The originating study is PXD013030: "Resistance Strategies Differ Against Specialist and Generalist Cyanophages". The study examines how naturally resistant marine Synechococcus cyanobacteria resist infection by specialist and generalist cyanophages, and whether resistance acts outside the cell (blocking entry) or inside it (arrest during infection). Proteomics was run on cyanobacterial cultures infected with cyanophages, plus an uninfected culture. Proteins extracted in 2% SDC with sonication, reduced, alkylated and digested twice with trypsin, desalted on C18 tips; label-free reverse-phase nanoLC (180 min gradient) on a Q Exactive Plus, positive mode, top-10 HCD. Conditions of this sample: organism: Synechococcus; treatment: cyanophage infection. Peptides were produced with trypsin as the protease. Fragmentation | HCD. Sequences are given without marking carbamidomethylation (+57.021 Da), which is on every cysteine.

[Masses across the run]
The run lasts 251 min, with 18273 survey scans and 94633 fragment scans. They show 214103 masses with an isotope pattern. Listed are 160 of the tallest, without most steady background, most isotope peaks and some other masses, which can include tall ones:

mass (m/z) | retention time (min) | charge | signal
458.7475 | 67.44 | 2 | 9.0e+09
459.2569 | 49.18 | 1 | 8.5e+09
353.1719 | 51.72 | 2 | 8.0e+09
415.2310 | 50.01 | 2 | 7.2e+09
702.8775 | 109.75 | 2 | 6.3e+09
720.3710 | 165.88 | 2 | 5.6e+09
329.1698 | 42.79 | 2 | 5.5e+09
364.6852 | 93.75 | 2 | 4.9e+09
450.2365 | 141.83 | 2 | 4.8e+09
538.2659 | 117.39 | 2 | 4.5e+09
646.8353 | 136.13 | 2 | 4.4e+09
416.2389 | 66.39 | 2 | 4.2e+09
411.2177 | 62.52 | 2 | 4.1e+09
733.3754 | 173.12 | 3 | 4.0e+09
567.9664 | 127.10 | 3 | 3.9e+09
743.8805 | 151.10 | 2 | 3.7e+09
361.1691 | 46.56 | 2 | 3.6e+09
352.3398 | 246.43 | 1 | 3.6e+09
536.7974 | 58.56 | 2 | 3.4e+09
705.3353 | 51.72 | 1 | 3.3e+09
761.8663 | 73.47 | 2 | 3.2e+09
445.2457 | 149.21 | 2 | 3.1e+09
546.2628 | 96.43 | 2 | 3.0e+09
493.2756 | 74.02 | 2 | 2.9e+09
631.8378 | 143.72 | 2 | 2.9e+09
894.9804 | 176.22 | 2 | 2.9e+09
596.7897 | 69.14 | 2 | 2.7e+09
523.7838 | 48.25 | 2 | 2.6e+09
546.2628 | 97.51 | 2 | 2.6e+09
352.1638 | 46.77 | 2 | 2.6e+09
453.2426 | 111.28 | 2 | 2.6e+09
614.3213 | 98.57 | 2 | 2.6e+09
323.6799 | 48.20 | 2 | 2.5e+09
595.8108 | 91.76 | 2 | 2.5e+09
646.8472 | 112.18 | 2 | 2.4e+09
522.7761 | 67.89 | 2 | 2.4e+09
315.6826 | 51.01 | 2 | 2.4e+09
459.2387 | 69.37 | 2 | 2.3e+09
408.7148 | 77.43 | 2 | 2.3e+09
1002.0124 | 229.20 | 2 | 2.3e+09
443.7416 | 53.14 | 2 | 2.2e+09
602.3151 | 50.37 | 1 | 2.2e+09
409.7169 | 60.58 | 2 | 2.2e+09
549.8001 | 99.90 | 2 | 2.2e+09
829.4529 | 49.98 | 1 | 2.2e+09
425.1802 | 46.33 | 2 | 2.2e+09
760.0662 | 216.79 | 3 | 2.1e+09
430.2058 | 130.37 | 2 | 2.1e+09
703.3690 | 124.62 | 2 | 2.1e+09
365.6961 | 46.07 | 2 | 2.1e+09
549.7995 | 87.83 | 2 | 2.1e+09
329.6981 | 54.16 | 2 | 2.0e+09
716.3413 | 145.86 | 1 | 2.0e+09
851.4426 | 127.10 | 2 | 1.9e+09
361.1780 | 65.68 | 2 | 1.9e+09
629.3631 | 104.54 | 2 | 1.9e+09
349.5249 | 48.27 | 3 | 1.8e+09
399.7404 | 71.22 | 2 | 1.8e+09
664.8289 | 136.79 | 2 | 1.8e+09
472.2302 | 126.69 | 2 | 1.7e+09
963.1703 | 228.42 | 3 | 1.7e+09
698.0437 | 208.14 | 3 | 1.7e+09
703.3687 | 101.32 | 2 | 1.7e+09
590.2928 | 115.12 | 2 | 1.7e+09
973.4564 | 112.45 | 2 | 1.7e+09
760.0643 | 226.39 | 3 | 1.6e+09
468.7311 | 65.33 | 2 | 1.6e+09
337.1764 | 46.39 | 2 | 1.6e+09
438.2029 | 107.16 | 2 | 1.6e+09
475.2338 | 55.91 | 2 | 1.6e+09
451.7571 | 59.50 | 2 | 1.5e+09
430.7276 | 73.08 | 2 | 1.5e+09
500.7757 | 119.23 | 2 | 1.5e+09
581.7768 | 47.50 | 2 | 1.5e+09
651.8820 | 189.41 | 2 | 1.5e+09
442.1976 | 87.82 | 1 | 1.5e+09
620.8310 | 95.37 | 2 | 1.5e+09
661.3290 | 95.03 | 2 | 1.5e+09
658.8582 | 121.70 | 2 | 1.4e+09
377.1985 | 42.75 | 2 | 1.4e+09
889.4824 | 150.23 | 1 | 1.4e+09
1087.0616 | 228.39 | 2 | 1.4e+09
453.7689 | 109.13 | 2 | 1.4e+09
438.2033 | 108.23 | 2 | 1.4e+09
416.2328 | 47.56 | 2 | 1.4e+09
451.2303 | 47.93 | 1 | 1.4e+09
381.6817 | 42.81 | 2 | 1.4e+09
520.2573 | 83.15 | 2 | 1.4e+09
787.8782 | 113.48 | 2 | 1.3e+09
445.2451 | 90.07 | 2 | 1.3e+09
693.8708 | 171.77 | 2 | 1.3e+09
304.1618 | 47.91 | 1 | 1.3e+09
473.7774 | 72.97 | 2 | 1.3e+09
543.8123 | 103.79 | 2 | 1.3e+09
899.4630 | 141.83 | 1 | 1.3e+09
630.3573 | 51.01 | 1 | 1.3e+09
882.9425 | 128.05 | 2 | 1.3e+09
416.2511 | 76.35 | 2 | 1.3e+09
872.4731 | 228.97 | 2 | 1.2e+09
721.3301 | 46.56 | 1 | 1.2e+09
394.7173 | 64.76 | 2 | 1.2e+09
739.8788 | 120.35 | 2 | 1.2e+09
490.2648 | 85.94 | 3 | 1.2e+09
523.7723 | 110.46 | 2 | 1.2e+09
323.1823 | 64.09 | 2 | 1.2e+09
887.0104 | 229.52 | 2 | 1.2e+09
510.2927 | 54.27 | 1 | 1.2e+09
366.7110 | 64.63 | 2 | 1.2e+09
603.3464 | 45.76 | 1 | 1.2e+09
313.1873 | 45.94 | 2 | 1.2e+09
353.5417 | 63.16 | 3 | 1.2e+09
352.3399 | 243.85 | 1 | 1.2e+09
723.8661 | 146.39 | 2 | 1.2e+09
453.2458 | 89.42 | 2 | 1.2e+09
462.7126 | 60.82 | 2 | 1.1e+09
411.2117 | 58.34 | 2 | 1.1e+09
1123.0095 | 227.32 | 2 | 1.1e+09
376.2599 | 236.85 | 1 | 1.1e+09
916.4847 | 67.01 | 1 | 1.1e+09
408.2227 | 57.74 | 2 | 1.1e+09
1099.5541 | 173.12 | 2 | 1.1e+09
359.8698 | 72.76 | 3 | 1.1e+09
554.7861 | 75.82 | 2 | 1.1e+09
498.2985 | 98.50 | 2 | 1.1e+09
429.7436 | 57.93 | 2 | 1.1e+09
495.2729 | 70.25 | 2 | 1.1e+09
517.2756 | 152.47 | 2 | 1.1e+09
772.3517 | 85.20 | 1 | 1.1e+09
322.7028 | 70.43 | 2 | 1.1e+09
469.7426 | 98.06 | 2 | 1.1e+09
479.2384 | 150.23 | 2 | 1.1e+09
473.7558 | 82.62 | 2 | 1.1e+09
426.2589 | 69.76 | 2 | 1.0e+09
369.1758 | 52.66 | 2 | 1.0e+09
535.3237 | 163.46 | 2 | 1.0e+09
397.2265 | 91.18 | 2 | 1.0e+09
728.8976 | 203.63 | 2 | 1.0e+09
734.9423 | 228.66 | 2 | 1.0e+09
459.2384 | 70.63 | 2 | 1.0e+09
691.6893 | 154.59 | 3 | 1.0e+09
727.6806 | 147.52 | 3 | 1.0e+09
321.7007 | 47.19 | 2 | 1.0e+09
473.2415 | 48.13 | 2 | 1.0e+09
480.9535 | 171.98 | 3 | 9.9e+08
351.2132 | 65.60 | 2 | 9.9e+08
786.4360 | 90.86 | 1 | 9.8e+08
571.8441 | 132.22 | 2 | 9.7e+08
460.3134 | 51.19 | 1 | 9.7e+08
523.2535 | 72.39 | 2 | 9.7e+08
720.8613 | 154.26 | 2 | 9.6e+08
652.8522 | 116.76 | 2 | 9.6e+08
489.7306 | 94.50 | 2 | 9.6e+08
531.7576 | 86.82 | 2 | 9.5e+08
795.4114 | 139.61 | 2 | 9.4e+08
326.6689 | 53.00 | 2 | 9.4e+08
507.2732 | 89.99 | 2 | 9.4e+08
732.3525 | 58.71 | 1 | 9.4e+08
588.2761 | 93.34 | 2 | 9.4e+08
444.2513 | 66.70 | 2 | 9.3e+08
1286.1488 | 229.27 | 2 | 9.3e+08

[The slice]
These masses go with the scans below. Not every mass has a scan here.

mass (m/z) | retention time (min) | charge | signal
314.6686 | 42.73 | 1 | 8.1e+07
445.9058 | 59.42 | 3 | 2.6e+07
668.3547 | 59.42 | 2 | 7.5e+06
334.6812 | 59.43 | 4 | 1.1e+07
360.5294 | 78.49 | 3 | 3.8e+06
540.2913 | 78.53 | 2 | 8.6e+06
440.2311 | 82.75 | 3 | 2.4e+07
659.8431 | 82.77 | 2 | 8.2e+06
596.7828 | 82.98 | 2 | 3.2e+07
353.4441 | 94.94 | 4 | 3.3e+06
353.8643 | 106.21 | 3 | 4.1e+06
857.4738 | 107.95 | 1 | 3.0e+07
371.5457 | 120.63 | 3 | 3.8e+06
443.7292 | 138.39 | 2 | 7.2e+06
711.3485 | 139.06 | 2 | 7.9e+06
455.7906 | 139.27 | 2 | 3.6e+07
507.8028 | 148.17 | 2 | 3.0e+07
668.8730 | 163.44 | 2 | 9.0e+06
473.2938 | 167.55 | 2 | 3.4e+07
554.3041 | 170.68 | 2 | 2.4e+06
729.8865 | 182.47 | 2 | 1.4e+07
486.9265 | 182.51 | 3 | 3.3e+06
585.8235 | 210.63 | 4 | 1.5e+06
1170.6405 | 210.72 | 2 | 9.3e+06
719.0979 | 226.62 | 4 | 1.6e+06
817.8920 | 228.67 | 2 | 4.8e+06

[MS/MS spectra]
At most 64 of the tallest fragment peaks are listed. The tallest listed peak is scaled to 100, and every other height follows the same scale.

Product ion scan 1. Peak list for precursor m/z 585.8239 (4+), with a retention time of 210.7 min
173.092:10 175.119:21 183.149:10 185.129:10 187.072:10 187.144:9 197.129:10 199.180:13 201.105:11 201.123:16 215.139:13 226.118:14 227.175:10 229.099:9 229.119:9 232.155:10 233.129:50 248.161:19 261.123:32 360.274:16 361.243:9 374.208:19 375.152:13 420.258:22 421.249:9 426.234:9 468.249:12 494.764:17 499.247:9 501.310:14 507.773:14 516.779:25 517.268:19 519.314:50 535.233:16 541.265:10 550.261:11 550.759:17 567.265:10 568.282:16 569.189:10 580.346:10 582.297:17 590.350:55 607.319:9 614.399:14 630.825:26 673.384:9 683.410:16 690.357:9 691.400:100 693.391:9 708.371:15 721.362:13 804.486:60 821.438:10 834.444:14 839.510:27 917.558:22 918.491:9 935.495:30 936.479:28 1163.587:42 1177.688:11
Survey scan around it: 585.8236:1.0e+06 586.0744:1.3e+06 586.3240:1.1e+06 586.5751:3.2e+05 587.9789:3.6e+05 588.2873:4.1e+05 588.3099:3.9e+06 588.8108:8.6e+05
Likeliest peptide: no peptide assigned

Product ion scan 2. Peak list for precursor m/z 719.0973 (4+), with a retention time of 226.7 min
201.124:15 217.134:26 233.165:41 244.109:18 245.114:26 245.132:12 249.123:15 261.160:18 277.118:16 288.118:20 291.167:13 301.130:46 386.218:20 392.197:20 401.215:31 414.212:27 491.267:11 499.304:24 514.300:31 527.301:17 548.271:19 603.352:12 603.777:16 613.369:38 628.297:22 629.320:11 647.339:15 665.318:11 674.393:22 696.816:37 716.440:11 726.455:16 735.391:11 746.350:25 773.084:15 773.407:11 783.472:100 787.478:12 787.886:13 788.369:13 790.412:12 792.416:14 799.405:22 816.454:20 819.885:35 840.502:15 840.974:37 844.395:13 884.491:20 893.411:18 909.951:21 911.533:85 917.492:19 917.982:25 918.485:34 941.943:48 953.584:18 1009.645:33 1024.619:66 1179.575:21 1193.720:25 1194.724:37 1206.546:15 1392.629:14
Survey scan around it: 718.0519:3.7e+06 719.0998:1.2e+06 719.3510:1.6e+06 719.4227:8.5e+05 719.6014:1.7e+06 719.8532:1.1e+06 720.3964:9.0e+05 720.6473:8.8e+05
Likeliest peptide: not identified

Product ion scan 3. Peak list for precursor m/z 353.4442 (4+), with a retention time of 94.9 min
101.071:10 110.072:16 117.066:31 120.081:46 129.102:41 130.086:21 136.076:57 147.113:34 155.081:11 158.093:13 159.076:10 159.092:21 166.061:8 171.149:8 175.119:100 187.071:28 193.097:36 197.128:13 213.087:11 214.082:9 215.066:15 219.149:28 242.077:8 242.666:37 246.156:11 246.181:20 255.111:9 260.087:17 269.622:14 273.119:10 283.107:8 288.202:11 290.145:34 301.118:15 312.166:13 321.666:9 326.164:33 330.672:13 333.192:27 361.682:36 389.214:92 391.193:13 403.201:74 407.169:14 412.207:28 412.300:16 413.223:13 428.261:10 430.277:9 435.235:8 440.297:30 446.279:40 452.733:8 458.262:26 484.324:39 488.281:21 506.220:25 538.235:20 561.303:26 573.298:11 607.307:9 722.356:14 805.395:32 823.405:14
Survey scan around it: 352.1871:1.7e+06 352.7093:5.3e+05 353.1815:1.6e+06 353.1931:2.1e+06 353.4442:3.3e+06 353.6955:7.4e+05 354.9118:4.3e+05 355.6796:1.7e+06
Likeliest peptide: DRHELATVVVDR via the M+1 peak, firm
Ion assignments: Imm-H (110.07), y1-NH3 (158.09), y1 (175.12), b2-NH3 (255.11), b4²⁺ (269.62), y2-NH3 (273.12), y2 (290.15), b5²⁺ (326.16), b6²⁺ (361.68), y3 (389.21), b7-H2O²⁺ (403.20), b7²⁺ (412.21), b8-H2O²⁺ (452.73), y4 (488.28), b4 (538.24), y10-NH3²⁺ (561.30), b6 (722.36), b7-H2O (805.40), b7 (823.41)

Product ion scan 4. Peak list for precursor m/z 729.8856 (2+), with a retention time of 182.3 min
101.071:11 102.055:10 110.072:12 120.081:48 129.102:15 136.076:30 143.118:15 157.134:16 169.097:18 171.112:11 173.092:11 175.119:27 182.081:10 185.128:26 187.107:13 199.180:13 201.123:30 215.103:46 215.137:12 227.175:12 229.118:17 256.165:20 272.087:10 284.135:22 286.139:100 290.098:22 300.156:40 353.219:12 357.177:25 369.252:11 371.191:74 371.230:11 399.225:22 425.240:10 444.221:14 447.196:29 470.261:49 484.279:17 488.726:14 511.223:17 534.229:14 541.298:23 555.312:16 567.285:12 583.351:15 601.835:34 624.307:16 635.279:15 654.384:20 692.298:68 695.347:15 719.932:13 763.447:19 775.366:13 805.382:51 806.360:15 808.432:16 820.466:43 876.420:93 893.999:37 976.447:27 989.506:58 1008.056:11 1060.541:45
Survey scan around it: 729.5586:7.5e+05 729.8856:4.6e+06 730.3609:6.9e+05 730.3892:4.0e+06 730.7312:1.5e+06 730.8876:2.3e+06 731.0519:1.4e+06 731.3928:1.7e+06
Likeliest peptide: VDALAIAIGTSHGAY, firm
Ion assignments: Imm-H (110.07), Imm-Y (136.08), internal-IG-CO (143.12), internal-AL-CO (157.13), internal-IG (171.11), y1 (182.08), internal-AL (185.13), a2 (187.11), b2 (215.10), internal-ALA (256.17), b3 (286.14), internal-DAL (300.16), internal-ALAI (369.25), internal-DALA (371.19), a4 (371.23), b4 (399.23), y4 (447.20), b5 (470.26), y5 (534.23), b6 (583.35), y6 (635.28), b7 (654.38), y7 (692.30), y8 (805.38), y9 (876.42), y10 (989.51), y11 (1060.54)

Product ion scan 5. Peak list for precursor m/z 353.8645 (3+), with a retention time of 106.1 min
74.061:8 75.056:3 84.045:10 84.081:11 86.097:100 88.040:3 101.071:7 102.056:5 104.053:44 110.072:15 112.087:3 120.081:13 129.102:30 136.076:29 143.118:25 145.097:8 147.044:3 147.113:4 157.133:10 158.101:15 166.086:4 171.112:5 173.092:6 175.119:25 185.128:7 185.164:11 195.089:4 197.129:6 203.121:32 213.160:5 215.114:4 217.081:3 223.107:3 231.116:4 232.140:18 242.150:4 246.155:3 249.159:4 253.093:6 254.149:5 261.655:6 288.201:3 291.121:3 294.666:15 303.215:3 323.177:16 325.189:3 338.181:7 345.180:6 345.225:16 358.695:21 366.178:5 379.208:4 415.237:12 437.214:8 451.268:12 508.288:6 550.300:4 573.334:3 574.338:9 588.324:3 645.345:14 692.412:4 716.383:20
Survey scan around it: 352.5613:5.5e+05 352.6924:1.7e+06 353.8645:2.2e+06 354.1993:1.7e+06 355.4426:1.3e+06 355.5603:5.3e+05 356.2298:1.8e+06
Likeliest peptide: MVLAGHIYR, firm
Ion assignments: Imm-L/I (86.10), Imm-M (104.05), Imm-H (110.07), Imm-R-NH3 (112.09), Imm-Y (136.08), internal-LA-CO (157.13), y1 (175.12), internal-LA (185.13), internal-VL-CO (185.16), internal-GH (195.09), a2 (203.12), internal-VL (213.16), b2 (231.12), internal-LAG (242.15), y4²⁺ (294.67), y5²⁺ (323.18), y2 (338.18), y6²⁺ (358.70), internal-LAGH (379.21), b4 (415.24), y3 (451.27), y4 (588.32), y5 (645.35), y6 (716.38)

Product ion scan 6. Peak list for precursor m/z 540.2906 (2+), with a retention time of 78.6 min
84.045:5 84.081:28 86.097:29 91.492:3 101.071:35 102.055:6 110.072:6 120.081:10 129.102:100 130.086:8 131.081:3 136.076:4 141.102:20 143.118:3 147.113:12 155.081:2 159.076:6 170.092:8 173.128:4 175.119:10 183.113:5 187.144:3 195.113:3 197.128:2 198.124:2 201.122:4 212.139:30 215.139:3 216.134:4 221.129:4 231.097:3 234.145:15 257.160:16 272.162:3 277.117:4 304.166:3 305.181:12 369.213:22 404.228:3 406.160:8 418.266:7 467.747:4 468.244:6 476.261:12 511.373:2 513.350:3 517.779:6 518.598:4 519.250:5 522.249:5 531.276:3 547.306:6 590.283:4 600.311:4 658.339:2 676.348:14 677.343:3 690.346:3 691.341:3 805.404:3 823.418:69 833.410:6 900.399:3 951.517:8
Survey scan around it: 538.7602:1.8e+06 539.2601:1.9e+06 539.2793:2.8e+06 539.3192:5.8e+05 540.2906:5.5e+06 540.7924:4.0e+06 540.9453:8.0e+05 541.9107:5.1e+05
Likeliest peptide: KAGFEELTGK, firm
Ion assignments: Imm-E-H2O (84.05), Imm-K-NH3 (84.08), Imm-L/I (86.10), Imm-E (102.06), Imm-F (120.08), y1-H2O (129.10), y1-NH3 (130.09), y1 (147.11), b2-NH3 (183.11), b3 (257.16), internal-LTG (272.16), y3 (305.18), b4 (404.23), internal-FEE (406.16), y4 (418.27), y5 (547.31), y6-H2O (658.34), y6 (676.35), y7-H2O (805.40), y7 (823.42)

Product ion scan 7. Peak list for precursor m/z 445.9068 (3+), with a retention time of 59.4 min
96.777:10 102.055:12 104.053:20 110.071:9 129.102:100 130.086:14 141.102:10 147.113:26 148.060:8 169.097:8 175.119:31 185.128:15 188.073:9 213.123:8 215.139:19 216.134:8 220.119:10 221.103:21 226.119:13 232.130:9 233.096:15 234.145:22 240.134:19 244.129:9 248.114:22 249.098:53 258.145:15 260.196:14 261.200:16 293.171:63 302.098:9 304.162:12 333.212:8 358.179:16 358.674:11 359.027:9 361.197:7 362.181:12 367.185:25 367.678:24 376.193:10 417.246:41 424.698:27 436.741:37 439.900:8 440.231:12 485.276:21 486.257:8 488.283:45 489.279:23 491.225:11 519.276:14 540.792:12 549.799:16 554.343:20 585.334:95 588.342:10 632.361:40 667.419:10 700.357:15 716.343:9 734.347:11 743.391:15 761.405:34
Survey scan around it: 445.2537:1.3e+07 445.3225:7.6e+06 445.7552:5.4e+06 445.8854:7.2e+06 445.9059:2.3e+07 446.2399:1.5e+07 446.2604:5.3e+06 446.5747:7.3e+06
Likeliest peptide: QHIEKDPALER, firm
Ion assignments: Imm-E (102.06), Imm-H (110.07), y1 (175.12), b2-H2O (248.11), b2-NH3 (249.10), y5²⁺ (293.17), y2 (304.16), b3-H2O (361.20), b3-NH3 (362.18), b6-H2O²⁺ (367.19), b6-NH3²⁺ (367.68), b6²⁺ (376.19), y3 (417.25), prec-H2O³⁺ (439.90), prec-NH3³⁺ (440.23), internal-IEKD (486.26), y4 (488.28), b4-NH3 (491.23), y5 (585.33), y6 (700.36), b6-NH3 (734.35)

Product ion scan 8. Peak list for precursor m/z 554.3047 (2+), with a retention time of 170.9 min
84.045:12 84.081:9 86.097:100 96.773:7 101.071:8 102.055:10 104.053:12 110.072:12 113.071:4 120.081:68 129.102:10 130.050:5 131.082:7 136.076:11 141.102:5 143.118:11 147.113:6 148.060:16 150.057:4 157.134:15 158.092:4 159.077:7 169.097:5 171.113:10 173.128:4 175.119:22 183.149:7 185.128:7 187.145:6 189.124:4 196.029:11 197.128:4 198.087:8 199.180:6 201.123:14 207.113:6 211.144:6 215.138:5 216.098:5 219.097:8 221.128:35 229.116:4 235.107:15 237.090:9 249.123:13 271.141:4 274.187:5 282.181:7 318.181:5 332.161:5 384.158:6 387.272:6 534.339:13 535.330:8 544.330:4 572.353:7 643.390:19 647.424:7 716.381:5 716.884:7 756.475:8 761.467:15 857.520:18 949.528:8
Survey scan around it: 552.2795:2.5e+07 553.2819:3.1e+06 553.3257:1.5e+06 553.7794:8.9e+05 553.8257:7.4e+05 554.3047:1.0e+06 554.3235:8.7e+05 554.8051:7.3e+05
Likeliest peptide: ASGMNLFIVR, good; ASGMNLFLVR, speculative
Ion assignments (best match): Imm-L/I (86.10), Imm-M (104.05), Imm-F (120.08), a2 (131.08), y1-NH3 (158.09), b2 (159.08), y1 (175.12), b3-H2O (198.09), b3 (216.10), y2 (274.19), y3 (387.27), y4 (534.34), y5 (647.42), y6 (761.47), y8 (949.53)

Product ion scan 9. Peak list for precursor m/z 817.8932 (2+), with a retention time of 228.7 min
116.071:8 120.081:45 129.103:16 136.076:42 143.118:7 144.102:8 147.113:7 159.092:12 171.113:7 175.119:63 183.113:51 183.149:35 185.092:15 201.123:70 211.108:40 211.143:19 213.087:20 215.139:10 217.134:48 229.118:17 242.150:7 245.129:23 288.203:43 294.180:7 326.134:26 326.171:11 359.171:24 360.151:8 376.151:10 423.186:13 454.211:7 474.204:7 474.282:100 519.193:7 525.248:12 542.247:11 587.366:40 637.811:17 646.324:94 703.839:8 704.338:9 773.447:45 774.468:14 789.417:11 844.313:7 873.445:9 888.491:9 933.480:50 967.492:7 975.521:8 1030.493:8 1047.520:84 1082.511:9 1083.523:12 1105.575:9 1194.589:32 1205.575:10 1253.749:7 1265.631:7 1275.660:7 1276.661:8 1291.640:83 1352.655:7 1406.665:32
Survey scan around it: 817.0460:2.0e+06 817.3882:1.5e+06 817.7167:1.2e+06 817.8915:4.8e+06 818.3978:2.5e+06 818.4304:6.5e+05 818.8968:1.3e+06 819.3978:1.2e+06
Likeliest peptide: EVDPFNCWIWLR, firm
Ion assignments: Imm-F (120.08), Imm-W (159.09), y1 (175.12), internal-DP-CO (185.09), a2 (201.12), b2-H2O (211.11), internal-DP (213.09), internal-PF-CO (217.13), b2 (229.12), internal-PF (245.13), y2 (288.20), b3-H2O (326.13), internal-PFN (359.17), b4-H2O (423.19), y3 (474.28), y4 (587.37), y9-NH3²⁺ (637.81), y9²⁺ (646.32), y10²⁺ (703.84), y10²⁺ 13C (704.34), y5 (773.45), y6 (933.48), y7-NH3 (1030.49), y7 (1047.52), y8 (1194.59), y9 (1291.64), y10 (1406.67)

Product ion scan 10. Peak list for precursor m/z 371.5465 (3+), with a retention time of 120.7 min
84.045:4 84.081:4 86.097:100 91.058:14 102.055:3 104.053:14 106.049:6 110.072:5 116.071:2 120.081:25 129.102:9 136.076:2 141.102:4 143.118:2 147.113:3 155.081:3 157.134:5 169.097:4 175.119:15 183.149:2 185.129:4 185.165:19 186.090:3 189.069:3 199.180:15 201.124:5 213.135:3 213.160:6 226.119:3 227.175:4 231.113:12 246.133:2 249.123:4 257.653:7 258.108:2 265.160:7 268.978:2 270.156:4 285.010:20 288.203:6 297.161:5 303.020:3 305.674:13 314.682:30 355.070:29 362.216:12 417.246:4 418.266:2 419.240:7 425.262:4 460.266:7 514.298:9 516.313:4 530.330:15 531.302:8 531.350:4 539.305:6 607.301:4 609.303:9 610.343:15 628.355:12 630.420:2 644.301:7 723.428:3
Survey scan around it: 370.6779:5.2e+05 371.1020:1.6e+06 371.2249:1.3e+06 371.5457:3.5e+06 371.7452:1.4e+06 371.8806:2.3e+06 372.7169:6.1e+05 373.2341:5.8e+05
Likeliest peptide: EFIIANHIR, firm
Ion assignments: Imm-E-H2O (84.05), Imm-L/I (86.10), a1 (102.06), Imm-H (110.07), Imm-F (120.08), y1 (175.12), y3²⁺ (213.14), a2 (249.12), y4²⁺ (270.16), y2 (288.20), y5-NH3²⁺ (297.16), y5²⁺ (305.67), y6²⁺ (362.22), y3 (425.26), y4 (539.31), y5 (610.34), y6 (723.43)

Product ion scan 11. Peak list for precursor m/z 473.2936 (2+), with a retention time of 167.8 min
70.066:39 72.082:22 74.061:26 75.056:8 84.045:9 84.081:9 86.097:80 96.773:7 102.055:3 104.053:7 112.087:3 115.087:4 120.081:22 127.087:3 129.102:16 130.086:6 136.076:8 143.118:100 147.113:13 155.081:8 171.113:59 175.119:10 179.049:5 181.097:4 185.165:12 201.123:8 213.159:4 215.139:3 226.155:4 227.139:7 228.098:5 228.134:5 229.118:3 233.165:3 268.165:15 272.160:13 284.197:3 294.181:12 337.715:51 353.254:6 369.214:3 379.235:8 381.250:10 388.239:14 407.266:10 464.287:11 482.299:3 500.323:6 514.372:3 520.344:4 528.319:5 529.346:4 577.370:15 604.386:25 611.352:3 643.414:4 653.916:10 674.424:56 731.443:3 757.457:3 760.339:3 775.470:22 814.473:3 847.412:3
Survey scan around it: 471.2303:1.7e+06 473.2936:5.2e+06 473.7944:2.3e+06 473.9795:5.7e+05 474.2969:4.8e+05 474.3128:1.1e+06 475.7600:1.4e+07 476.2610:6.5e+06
Likeliest peptide: GITPGLLFK, firm
Ion assignments: Imm-P (70.07), Imm-T (74.06), Imm-K-NH3 (84.08), Imm-L/I (86.10), Imm-F (120.08), internal-PG-CO (127.09), y1-H2O (129.10), y1-NH3 (130.09), a2 (143.12), y1 (147.11), internal-PG (155.08), b2 (171.11), internal-IT (215.14), internal-PGL (268.17), b3 (272.16), internal-GLL (284.20), y2 (294.18), y6²⁺ (337.72), b4 (369.21), y7-H2O²⁺ (379.24), internal-PGLL (381.25), y7²⁺ (388.24), y3 (407.27), prec-H2O²⁺ (464.29), y4 (520.34), internal-PGLLF (528.32), y5 (577.37), y6 (674.42), y7-H2O (757.46), y7 (775.47)

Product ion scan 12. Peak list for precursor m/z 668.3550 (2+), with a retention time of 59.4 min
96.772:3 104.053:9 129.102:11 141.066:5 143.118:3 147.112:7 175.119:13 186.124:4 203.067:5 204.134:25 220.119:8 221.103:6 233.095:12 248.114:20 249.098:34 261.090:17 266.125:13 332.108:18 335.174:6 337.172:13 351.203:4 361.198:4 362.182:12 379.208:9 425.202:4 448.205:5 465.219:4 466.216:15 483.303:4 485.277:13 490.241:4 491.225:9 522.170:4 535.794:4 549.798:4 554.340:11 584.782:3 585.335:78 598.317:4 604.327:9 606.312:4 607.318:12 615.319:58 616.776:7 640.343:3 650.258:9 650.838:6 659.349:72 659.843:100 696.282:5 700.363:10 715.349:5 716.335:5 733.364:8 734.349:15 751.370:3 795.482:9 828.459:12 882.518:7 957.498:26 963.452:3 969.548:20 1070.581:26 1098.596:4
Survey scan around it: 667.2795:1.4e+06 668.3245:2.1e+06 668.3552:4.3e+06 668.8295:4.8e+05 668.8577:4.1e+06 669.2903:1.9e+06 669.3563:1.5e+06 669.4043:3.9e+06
The same neutral mass as scan 7, at another charge and at about the same time. Shared peaks include scan 7's y1, y5 and y6.
Likeliest peptide: QHIEKDPALER, firm
Ion assignments: y1 (175.12), b2-H2O (248.11), b2-NH3 (249.10), b2 (266.13), b3-H2O (361.20), b3-NH3 (362.18), b3 (379.21), b4-H2O (490.24), b4-NH3 (491.23), y9²⁺ (535.79), y5 (585.34), y10²⁺ (604.33), prec-H2O²⁺ (659.35), prec-NH3²⁺ (659.84), y6 (700.36), b6-H2O (733.36), b6-NH3 (734.35), b6 (751.37), y7 (828.46), y8 (957.50), y9 (1070.58)

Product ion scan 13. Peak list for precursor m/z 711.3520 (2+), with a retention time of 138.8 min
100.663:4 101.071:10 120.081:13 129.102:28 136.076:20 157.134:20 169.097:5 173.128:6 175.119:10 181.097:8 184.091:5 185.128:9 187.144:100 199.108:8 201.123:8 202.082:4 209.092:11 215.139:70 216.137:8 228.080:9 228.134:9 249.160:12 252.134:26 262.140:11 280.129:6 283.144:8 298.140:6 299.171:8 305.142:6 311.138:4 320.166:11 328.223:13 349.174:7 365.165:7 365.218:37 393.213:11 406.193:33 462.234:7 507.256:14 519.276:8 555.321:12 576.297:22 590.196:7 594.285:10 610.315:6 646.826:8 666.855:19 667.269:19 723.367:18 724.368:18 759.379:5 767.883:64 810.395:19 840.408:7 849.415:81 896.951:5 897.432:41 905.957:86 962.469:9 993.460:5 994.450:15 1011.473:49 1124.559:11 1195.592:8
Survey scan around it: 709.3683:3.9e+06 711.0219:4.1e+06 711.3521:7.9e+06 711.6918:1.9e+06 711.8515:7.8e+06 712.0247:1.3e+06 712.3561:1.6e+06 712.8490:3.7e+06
Likeliest peptide: EPALNSSFGLGSKD, firm
Ion assignments: Imm-F (120.08), a2 (199.11), b2-H2O (209.09), internal-GLG (228.13), y2 (262.14), b3-H2O (280.13), b3 (298.14), internal-ALN (299.17), y3 (349.17), b4-H2O (393.21), y4 (406.19), b5-H2O (507.26), y5 (519.28), y6 (576.30), b6-H2O (594.29), y13²⁺ (646.83), y7 (723.37), y8 (810.40), y9 (897.43), y10-H2O (993.46), y10-NH3 (994.45), y10 (1011.47), y11 (1124.56), y12 (1195.59)

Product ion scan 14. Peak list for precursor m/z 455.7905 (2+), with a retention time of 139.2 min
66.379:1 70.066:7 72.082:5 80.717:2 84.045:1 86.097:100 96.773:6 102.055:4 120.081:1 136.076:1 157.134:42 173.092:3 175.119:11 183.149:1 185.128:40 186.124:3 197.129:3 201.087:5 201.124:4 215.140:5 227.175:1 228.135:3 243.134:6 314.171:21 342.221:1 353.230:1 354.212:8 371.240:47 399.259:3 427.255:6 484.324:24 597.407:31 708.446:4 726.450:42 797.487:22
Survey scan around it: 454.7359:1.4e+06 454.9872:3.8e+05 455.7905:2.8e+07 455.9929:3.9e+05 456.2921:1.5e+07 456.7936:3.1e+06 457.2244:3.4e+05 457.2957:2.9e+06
Likeliest peptide: LAELIPVR, firm
Ion assignments: Imm-P (70.07), Imm-V (72.08), Imm-E-H2O (84.05), Imm-L/I (86.10), Imm-E (102.06), a2 (157.13), internal-AE-CO (173.09), y1 (175.12), b2 (185.13), internal-PV (197.13), internal-AE (201.09), internal-EL-CO (215.14), internal-LI (227.18), internal-EL (243.13), b3 (314.17), y3-H2O (353.23), y3-NH3 (354.21), y3 (371.24), a4 (399.26), b4 (427.26), y4 (484.32), y5 (597.41), y6-H2O (708.45), y6 (726.45), y7 (797.49)

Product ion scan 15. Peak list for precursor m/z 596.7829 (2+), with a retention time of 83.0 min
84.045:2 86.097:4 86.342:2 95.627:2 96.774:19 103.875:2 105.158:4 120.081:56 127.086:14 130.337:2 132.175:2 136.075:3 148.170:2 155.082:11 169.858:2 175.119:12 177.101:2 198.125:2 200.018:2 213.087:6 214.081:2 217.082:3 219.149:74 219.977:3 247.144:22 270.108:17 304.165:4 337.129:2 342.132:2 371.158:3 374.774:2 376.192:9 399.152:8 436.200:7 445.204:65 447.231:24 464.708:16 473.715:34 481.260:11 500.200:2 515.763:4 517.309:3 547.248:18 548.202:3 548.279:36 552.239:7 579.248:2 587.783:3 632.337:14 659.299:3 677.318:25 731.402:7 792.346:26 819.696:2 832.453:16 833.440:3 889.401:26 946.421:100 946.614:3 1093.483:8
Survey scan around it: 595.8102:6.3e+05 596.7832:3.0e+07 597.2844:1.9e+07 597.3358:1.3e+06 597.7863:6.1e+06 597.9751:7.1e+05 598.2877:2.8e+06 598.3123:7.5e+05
Likeliest peptide: VFGPDETASNR, firm
Ion assignments: Imm-E-H2O (84.05), Imm-F (120.08), internal-GP-CO (127.09), internal-GP (155.08), y1 (175.12), internal-PD (213.09), a2 (219.15), b2 (247.14), internal-GPD (270.11), b3 (304.17), internal-PDE (342.13), y3 (376.19), internal-GPDE (399.15), y8-H2O²⁺ (436.20), y8²⁺ (445.20), y4 (447.23), y9-H2O²⁺ (464.71), y9²⁺ (473.72), y10²⁺ (547.25), y5 (548.28), prec-H2O²⁺ (587.78), y6 (677.32), y7 (792.35), y8 (889.40), y9 (946.42), y10 (1093.48)

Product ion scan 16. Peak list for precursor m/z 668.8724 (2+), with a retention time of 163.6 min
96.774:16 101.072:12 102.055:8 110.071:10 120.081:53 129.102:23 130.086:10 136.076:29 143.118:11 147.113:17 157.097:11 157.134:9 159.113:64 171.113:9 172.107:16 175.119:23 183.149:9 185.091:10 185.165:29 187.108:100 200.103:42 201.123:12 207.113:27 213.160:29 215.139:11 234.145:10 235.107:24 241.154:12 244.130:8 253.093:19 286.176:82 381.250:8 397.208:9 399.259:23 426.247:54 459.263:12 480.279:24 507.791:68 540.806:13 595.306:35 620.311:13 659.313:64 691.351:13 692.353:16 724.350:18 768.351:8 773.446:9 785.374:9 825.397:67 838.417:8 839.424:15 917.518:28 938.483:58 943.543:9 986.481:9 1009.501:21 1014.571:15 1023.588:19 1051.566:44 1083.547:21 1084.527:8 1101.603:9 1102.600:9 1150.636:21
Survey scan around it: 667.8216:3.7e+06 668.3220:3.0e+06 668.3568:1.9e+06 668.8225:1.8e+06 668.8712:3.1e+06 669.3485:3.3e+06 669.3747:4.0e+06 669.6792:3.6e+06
Likeliest peptide: SVVLLTEN[+0.9840]GYLK, firm
Ion assignments: Imm-E (102.06), y1-H2O (129.10), y1-NH3 (130.09), Imm-Y (136.08), y1 (147.11), a2 (159.11), b2 (187.11), b3 (286.18), b4-H2O (381.25), b4 (399.26), y4 (480.28), y5 (595.31), y6 (724.35), y7 (825.40), y8 (938.48), y9 (1051.57), y10 (1150.64)

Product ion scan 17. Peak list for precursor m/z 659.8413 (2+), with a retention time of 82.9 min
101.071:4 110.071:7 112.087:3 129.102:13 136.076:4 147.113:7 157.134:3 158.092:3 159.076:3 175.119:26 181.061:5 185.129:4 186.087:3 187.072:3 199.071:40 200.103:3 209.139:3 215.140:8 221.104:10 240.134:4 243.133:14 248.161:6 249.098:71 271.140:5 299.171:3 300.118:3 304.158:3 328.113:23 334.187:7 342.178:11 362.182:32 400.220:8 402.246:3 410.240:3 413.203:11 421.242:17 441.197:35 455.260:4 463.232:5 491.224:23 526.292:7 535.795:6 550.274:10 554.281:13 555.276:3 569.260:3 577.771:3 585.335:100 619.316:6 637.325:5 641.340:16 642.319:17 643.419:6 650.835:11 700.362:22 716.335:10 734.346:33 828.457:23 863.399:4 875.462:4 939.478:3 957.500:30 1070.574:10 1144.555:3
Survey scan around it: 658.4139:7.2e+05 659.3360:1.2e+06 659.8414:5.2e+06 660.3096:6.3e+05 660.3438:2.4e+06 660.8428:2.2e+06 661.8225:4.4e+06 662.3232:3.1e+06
Compared with scan 12, this peptide measures about 17.03 Da lighter. Shared peaks include that scan's y1, y5, y6, y7, y8, y9 and y9²⁺. Moved by the same mass: that scan's b2 to 249.10, b3 to 362.18, b6 to 734.35.
Likeliest peptide: [-17.0265]-QHIEKDPALER, firm
Ion assignments: Imm-Q (101.07), Imm-H (110.07), Imm-R-NH3 (112.09), internal-AL-CO (157.13), y1-NH3 (158.09), y1 (175.12), internal-AL (185.13), internal-IE-CO (215.14), a2 (221.10), internal-IE (243.13), b2 (249.10), y2 (304.16), a3 (334.19), b3 (362.18), y3-NH3 (400.22), a4 (463.23), b4 (491.22), y9²⁺ (535.80), y5 (585.34), b5 (619.32), prec-H2O²⁺ (650.84), y6 (700.36), b6-H2O (716.34), b6 (734.35), y7 (828.46), y8 (957.50), y9 (1070.57), b10 (1144.56)

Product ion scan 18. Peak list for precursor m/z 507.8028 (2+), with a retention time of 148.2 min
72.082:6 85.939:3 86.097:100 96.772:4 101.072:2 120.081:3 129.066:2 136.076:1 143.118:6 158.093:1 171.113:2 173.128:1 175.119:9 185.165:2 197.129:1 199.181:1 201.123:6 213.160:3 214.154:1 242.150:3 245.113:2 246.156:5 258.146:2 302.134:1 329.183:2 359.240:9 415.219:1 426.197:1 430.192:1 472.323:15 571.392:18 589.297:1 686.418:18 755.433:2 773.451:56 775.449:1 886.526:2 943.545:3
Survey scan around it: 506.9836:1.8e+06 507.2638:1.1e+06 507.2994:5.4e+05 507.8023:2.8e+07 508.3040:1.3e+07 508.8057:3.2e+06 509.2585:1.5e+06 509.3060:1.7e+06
Likeliest peptide: AGISDVLIAR, firm
Ion assignments: Imm-V (72.08), Imm-L/I (86.10), a2 (101.07), b2 (129.07), internal-GI-CO (143.12), y1-NH3 (158.09), internal-GI (171.11), internal-IS-CO (173.13), y1 (175.12), internal-VL-CO (185.17), internal-IS (201.12), internal-VL (213.16), a3 (214.15), b3 (242.15), y2 (246.16), internal-GIS (258.15), internal-SDV (302.13), b4 (329.18), y3 (359.24), internal-ISDV (415.22), b5-H2O (426.20), y4 (472.32), y5 (571.39), y6 (686.42), y7-H2O (755.43), y7 (773.45), y8 (886.53)

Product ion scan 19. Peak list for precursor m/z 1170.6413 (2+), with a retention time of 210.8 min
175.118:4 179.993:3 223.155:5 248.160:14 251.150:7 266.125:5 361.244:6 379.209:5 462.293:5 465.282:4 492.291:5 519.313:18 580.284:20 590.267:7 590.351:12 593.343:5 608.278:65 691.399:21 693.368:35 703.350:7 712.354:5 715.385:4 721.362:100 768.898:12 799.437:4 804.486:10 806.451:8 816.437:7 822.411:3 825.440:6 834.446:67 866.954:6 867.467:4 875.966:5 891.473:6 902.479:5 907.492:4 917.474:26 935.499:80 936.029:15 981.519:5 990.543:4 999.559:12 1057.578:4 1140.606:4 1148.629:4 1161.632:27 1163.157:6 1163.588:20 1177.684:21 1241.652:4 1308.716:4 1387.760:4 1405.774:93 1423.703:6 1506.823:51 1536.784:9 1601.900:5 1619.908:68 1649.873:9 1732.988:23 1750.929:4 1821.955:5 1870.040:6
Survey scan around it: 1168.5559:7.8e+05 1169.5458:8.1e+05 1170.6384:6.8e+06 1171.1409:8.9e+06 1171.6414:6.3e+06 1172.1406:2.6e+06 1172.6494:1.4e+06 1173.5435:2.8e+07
Likeliest peptide: no peptide assigned

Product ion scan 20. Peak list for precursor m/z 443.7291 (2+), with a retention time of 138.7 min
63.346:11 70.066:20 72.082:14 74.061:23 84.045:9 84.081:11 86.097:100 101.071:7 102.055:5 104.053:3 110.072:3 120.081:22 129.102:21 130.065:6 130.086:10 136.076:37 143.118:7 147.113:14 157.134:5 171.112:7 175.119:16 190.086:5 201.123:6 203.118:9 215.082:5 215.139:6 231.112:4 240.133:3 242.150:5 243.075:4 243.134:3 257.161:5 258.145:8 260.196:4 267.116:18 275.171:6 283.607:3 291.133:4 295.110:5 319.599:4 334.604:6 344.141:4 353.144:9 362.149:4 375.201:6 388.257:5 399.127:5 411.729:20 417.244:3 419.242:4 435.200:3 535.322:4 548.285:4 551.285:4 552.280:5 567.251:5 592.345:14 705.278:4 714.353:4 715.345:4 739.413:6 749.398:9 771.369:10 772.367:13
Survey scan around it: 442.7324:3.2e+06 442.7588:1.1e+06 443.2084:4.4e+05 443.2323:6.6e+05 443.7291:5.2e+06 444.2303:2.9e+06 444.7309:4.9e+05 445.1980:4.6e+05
Likeliest peptide: M[+15.9949]FGFLKQ, good
Ion assignments: Imm-Q-NH3 (84.05), Imm-K-NH3 (84.08), Imm-L/I (86.10), Imm-Q (101.07), Imm-M (104.05), Imm-F (120.08), b2-CH4SO (231.11), y2-H2O (257.16), y2-NH3 (258.15), a2 (267.12), y2 (275.17), b2 (295.11), y3 (388.26), prec-CH4SO²⁺ (411.73), b4-CH4SO (435.20), y4 (535.32), b5-CH4SO (548.29), y5 (592.35), y6 (739.41)

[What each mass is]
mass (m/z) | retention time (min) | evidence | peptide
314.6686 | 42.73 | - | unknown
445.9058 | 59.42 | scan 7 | QHIEKDPALER
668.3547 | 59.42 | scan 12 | QHIEKDPALER
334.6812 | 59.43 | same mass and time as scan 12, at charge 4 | QHIEKDPALER
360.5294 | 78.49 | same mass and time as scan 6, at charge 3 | KAGFEELTGK
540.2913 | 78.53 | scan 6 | KAGFEELTGK
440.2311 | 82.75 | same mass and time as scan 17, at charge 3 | [-17.0265]-QHIEKDPALER
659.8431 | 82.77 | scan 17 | [-17.0265]-QHIEKDPALER
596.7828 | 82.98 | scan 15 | VFGPDETASNR
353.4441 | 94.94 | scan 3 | DRHELATVVVDR via the M+1 peak
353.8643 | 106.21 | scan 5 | MVLAGHIYR
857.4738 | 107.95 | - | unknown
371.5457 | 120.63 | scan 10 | EFIIANHIR
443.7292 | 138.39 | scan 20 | M[+15.9949]FGFLKQ
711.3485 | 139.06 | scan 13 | EPALNSSFGLGSKD
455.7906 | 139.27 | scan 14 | LAELIPVR
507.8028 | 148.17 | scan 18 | AGISDVLIAR
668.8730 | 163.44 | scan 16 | SVVLLTEN[+0.9840]GYLK
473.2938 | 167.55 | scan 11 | GITPGLLFK
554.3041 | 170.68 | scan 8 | ASGMNLFIVR
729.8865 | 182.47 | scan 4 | VDALAIAIGTSHGAY
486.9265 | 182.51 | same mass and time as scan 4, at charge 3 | VDALAIAIGTSHGAY
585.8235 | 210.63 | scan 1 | unknown
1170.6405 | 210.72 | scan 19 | unknown
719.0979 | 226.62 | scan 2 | unknown
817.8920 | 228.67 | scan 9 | EVDPFNCWIWLR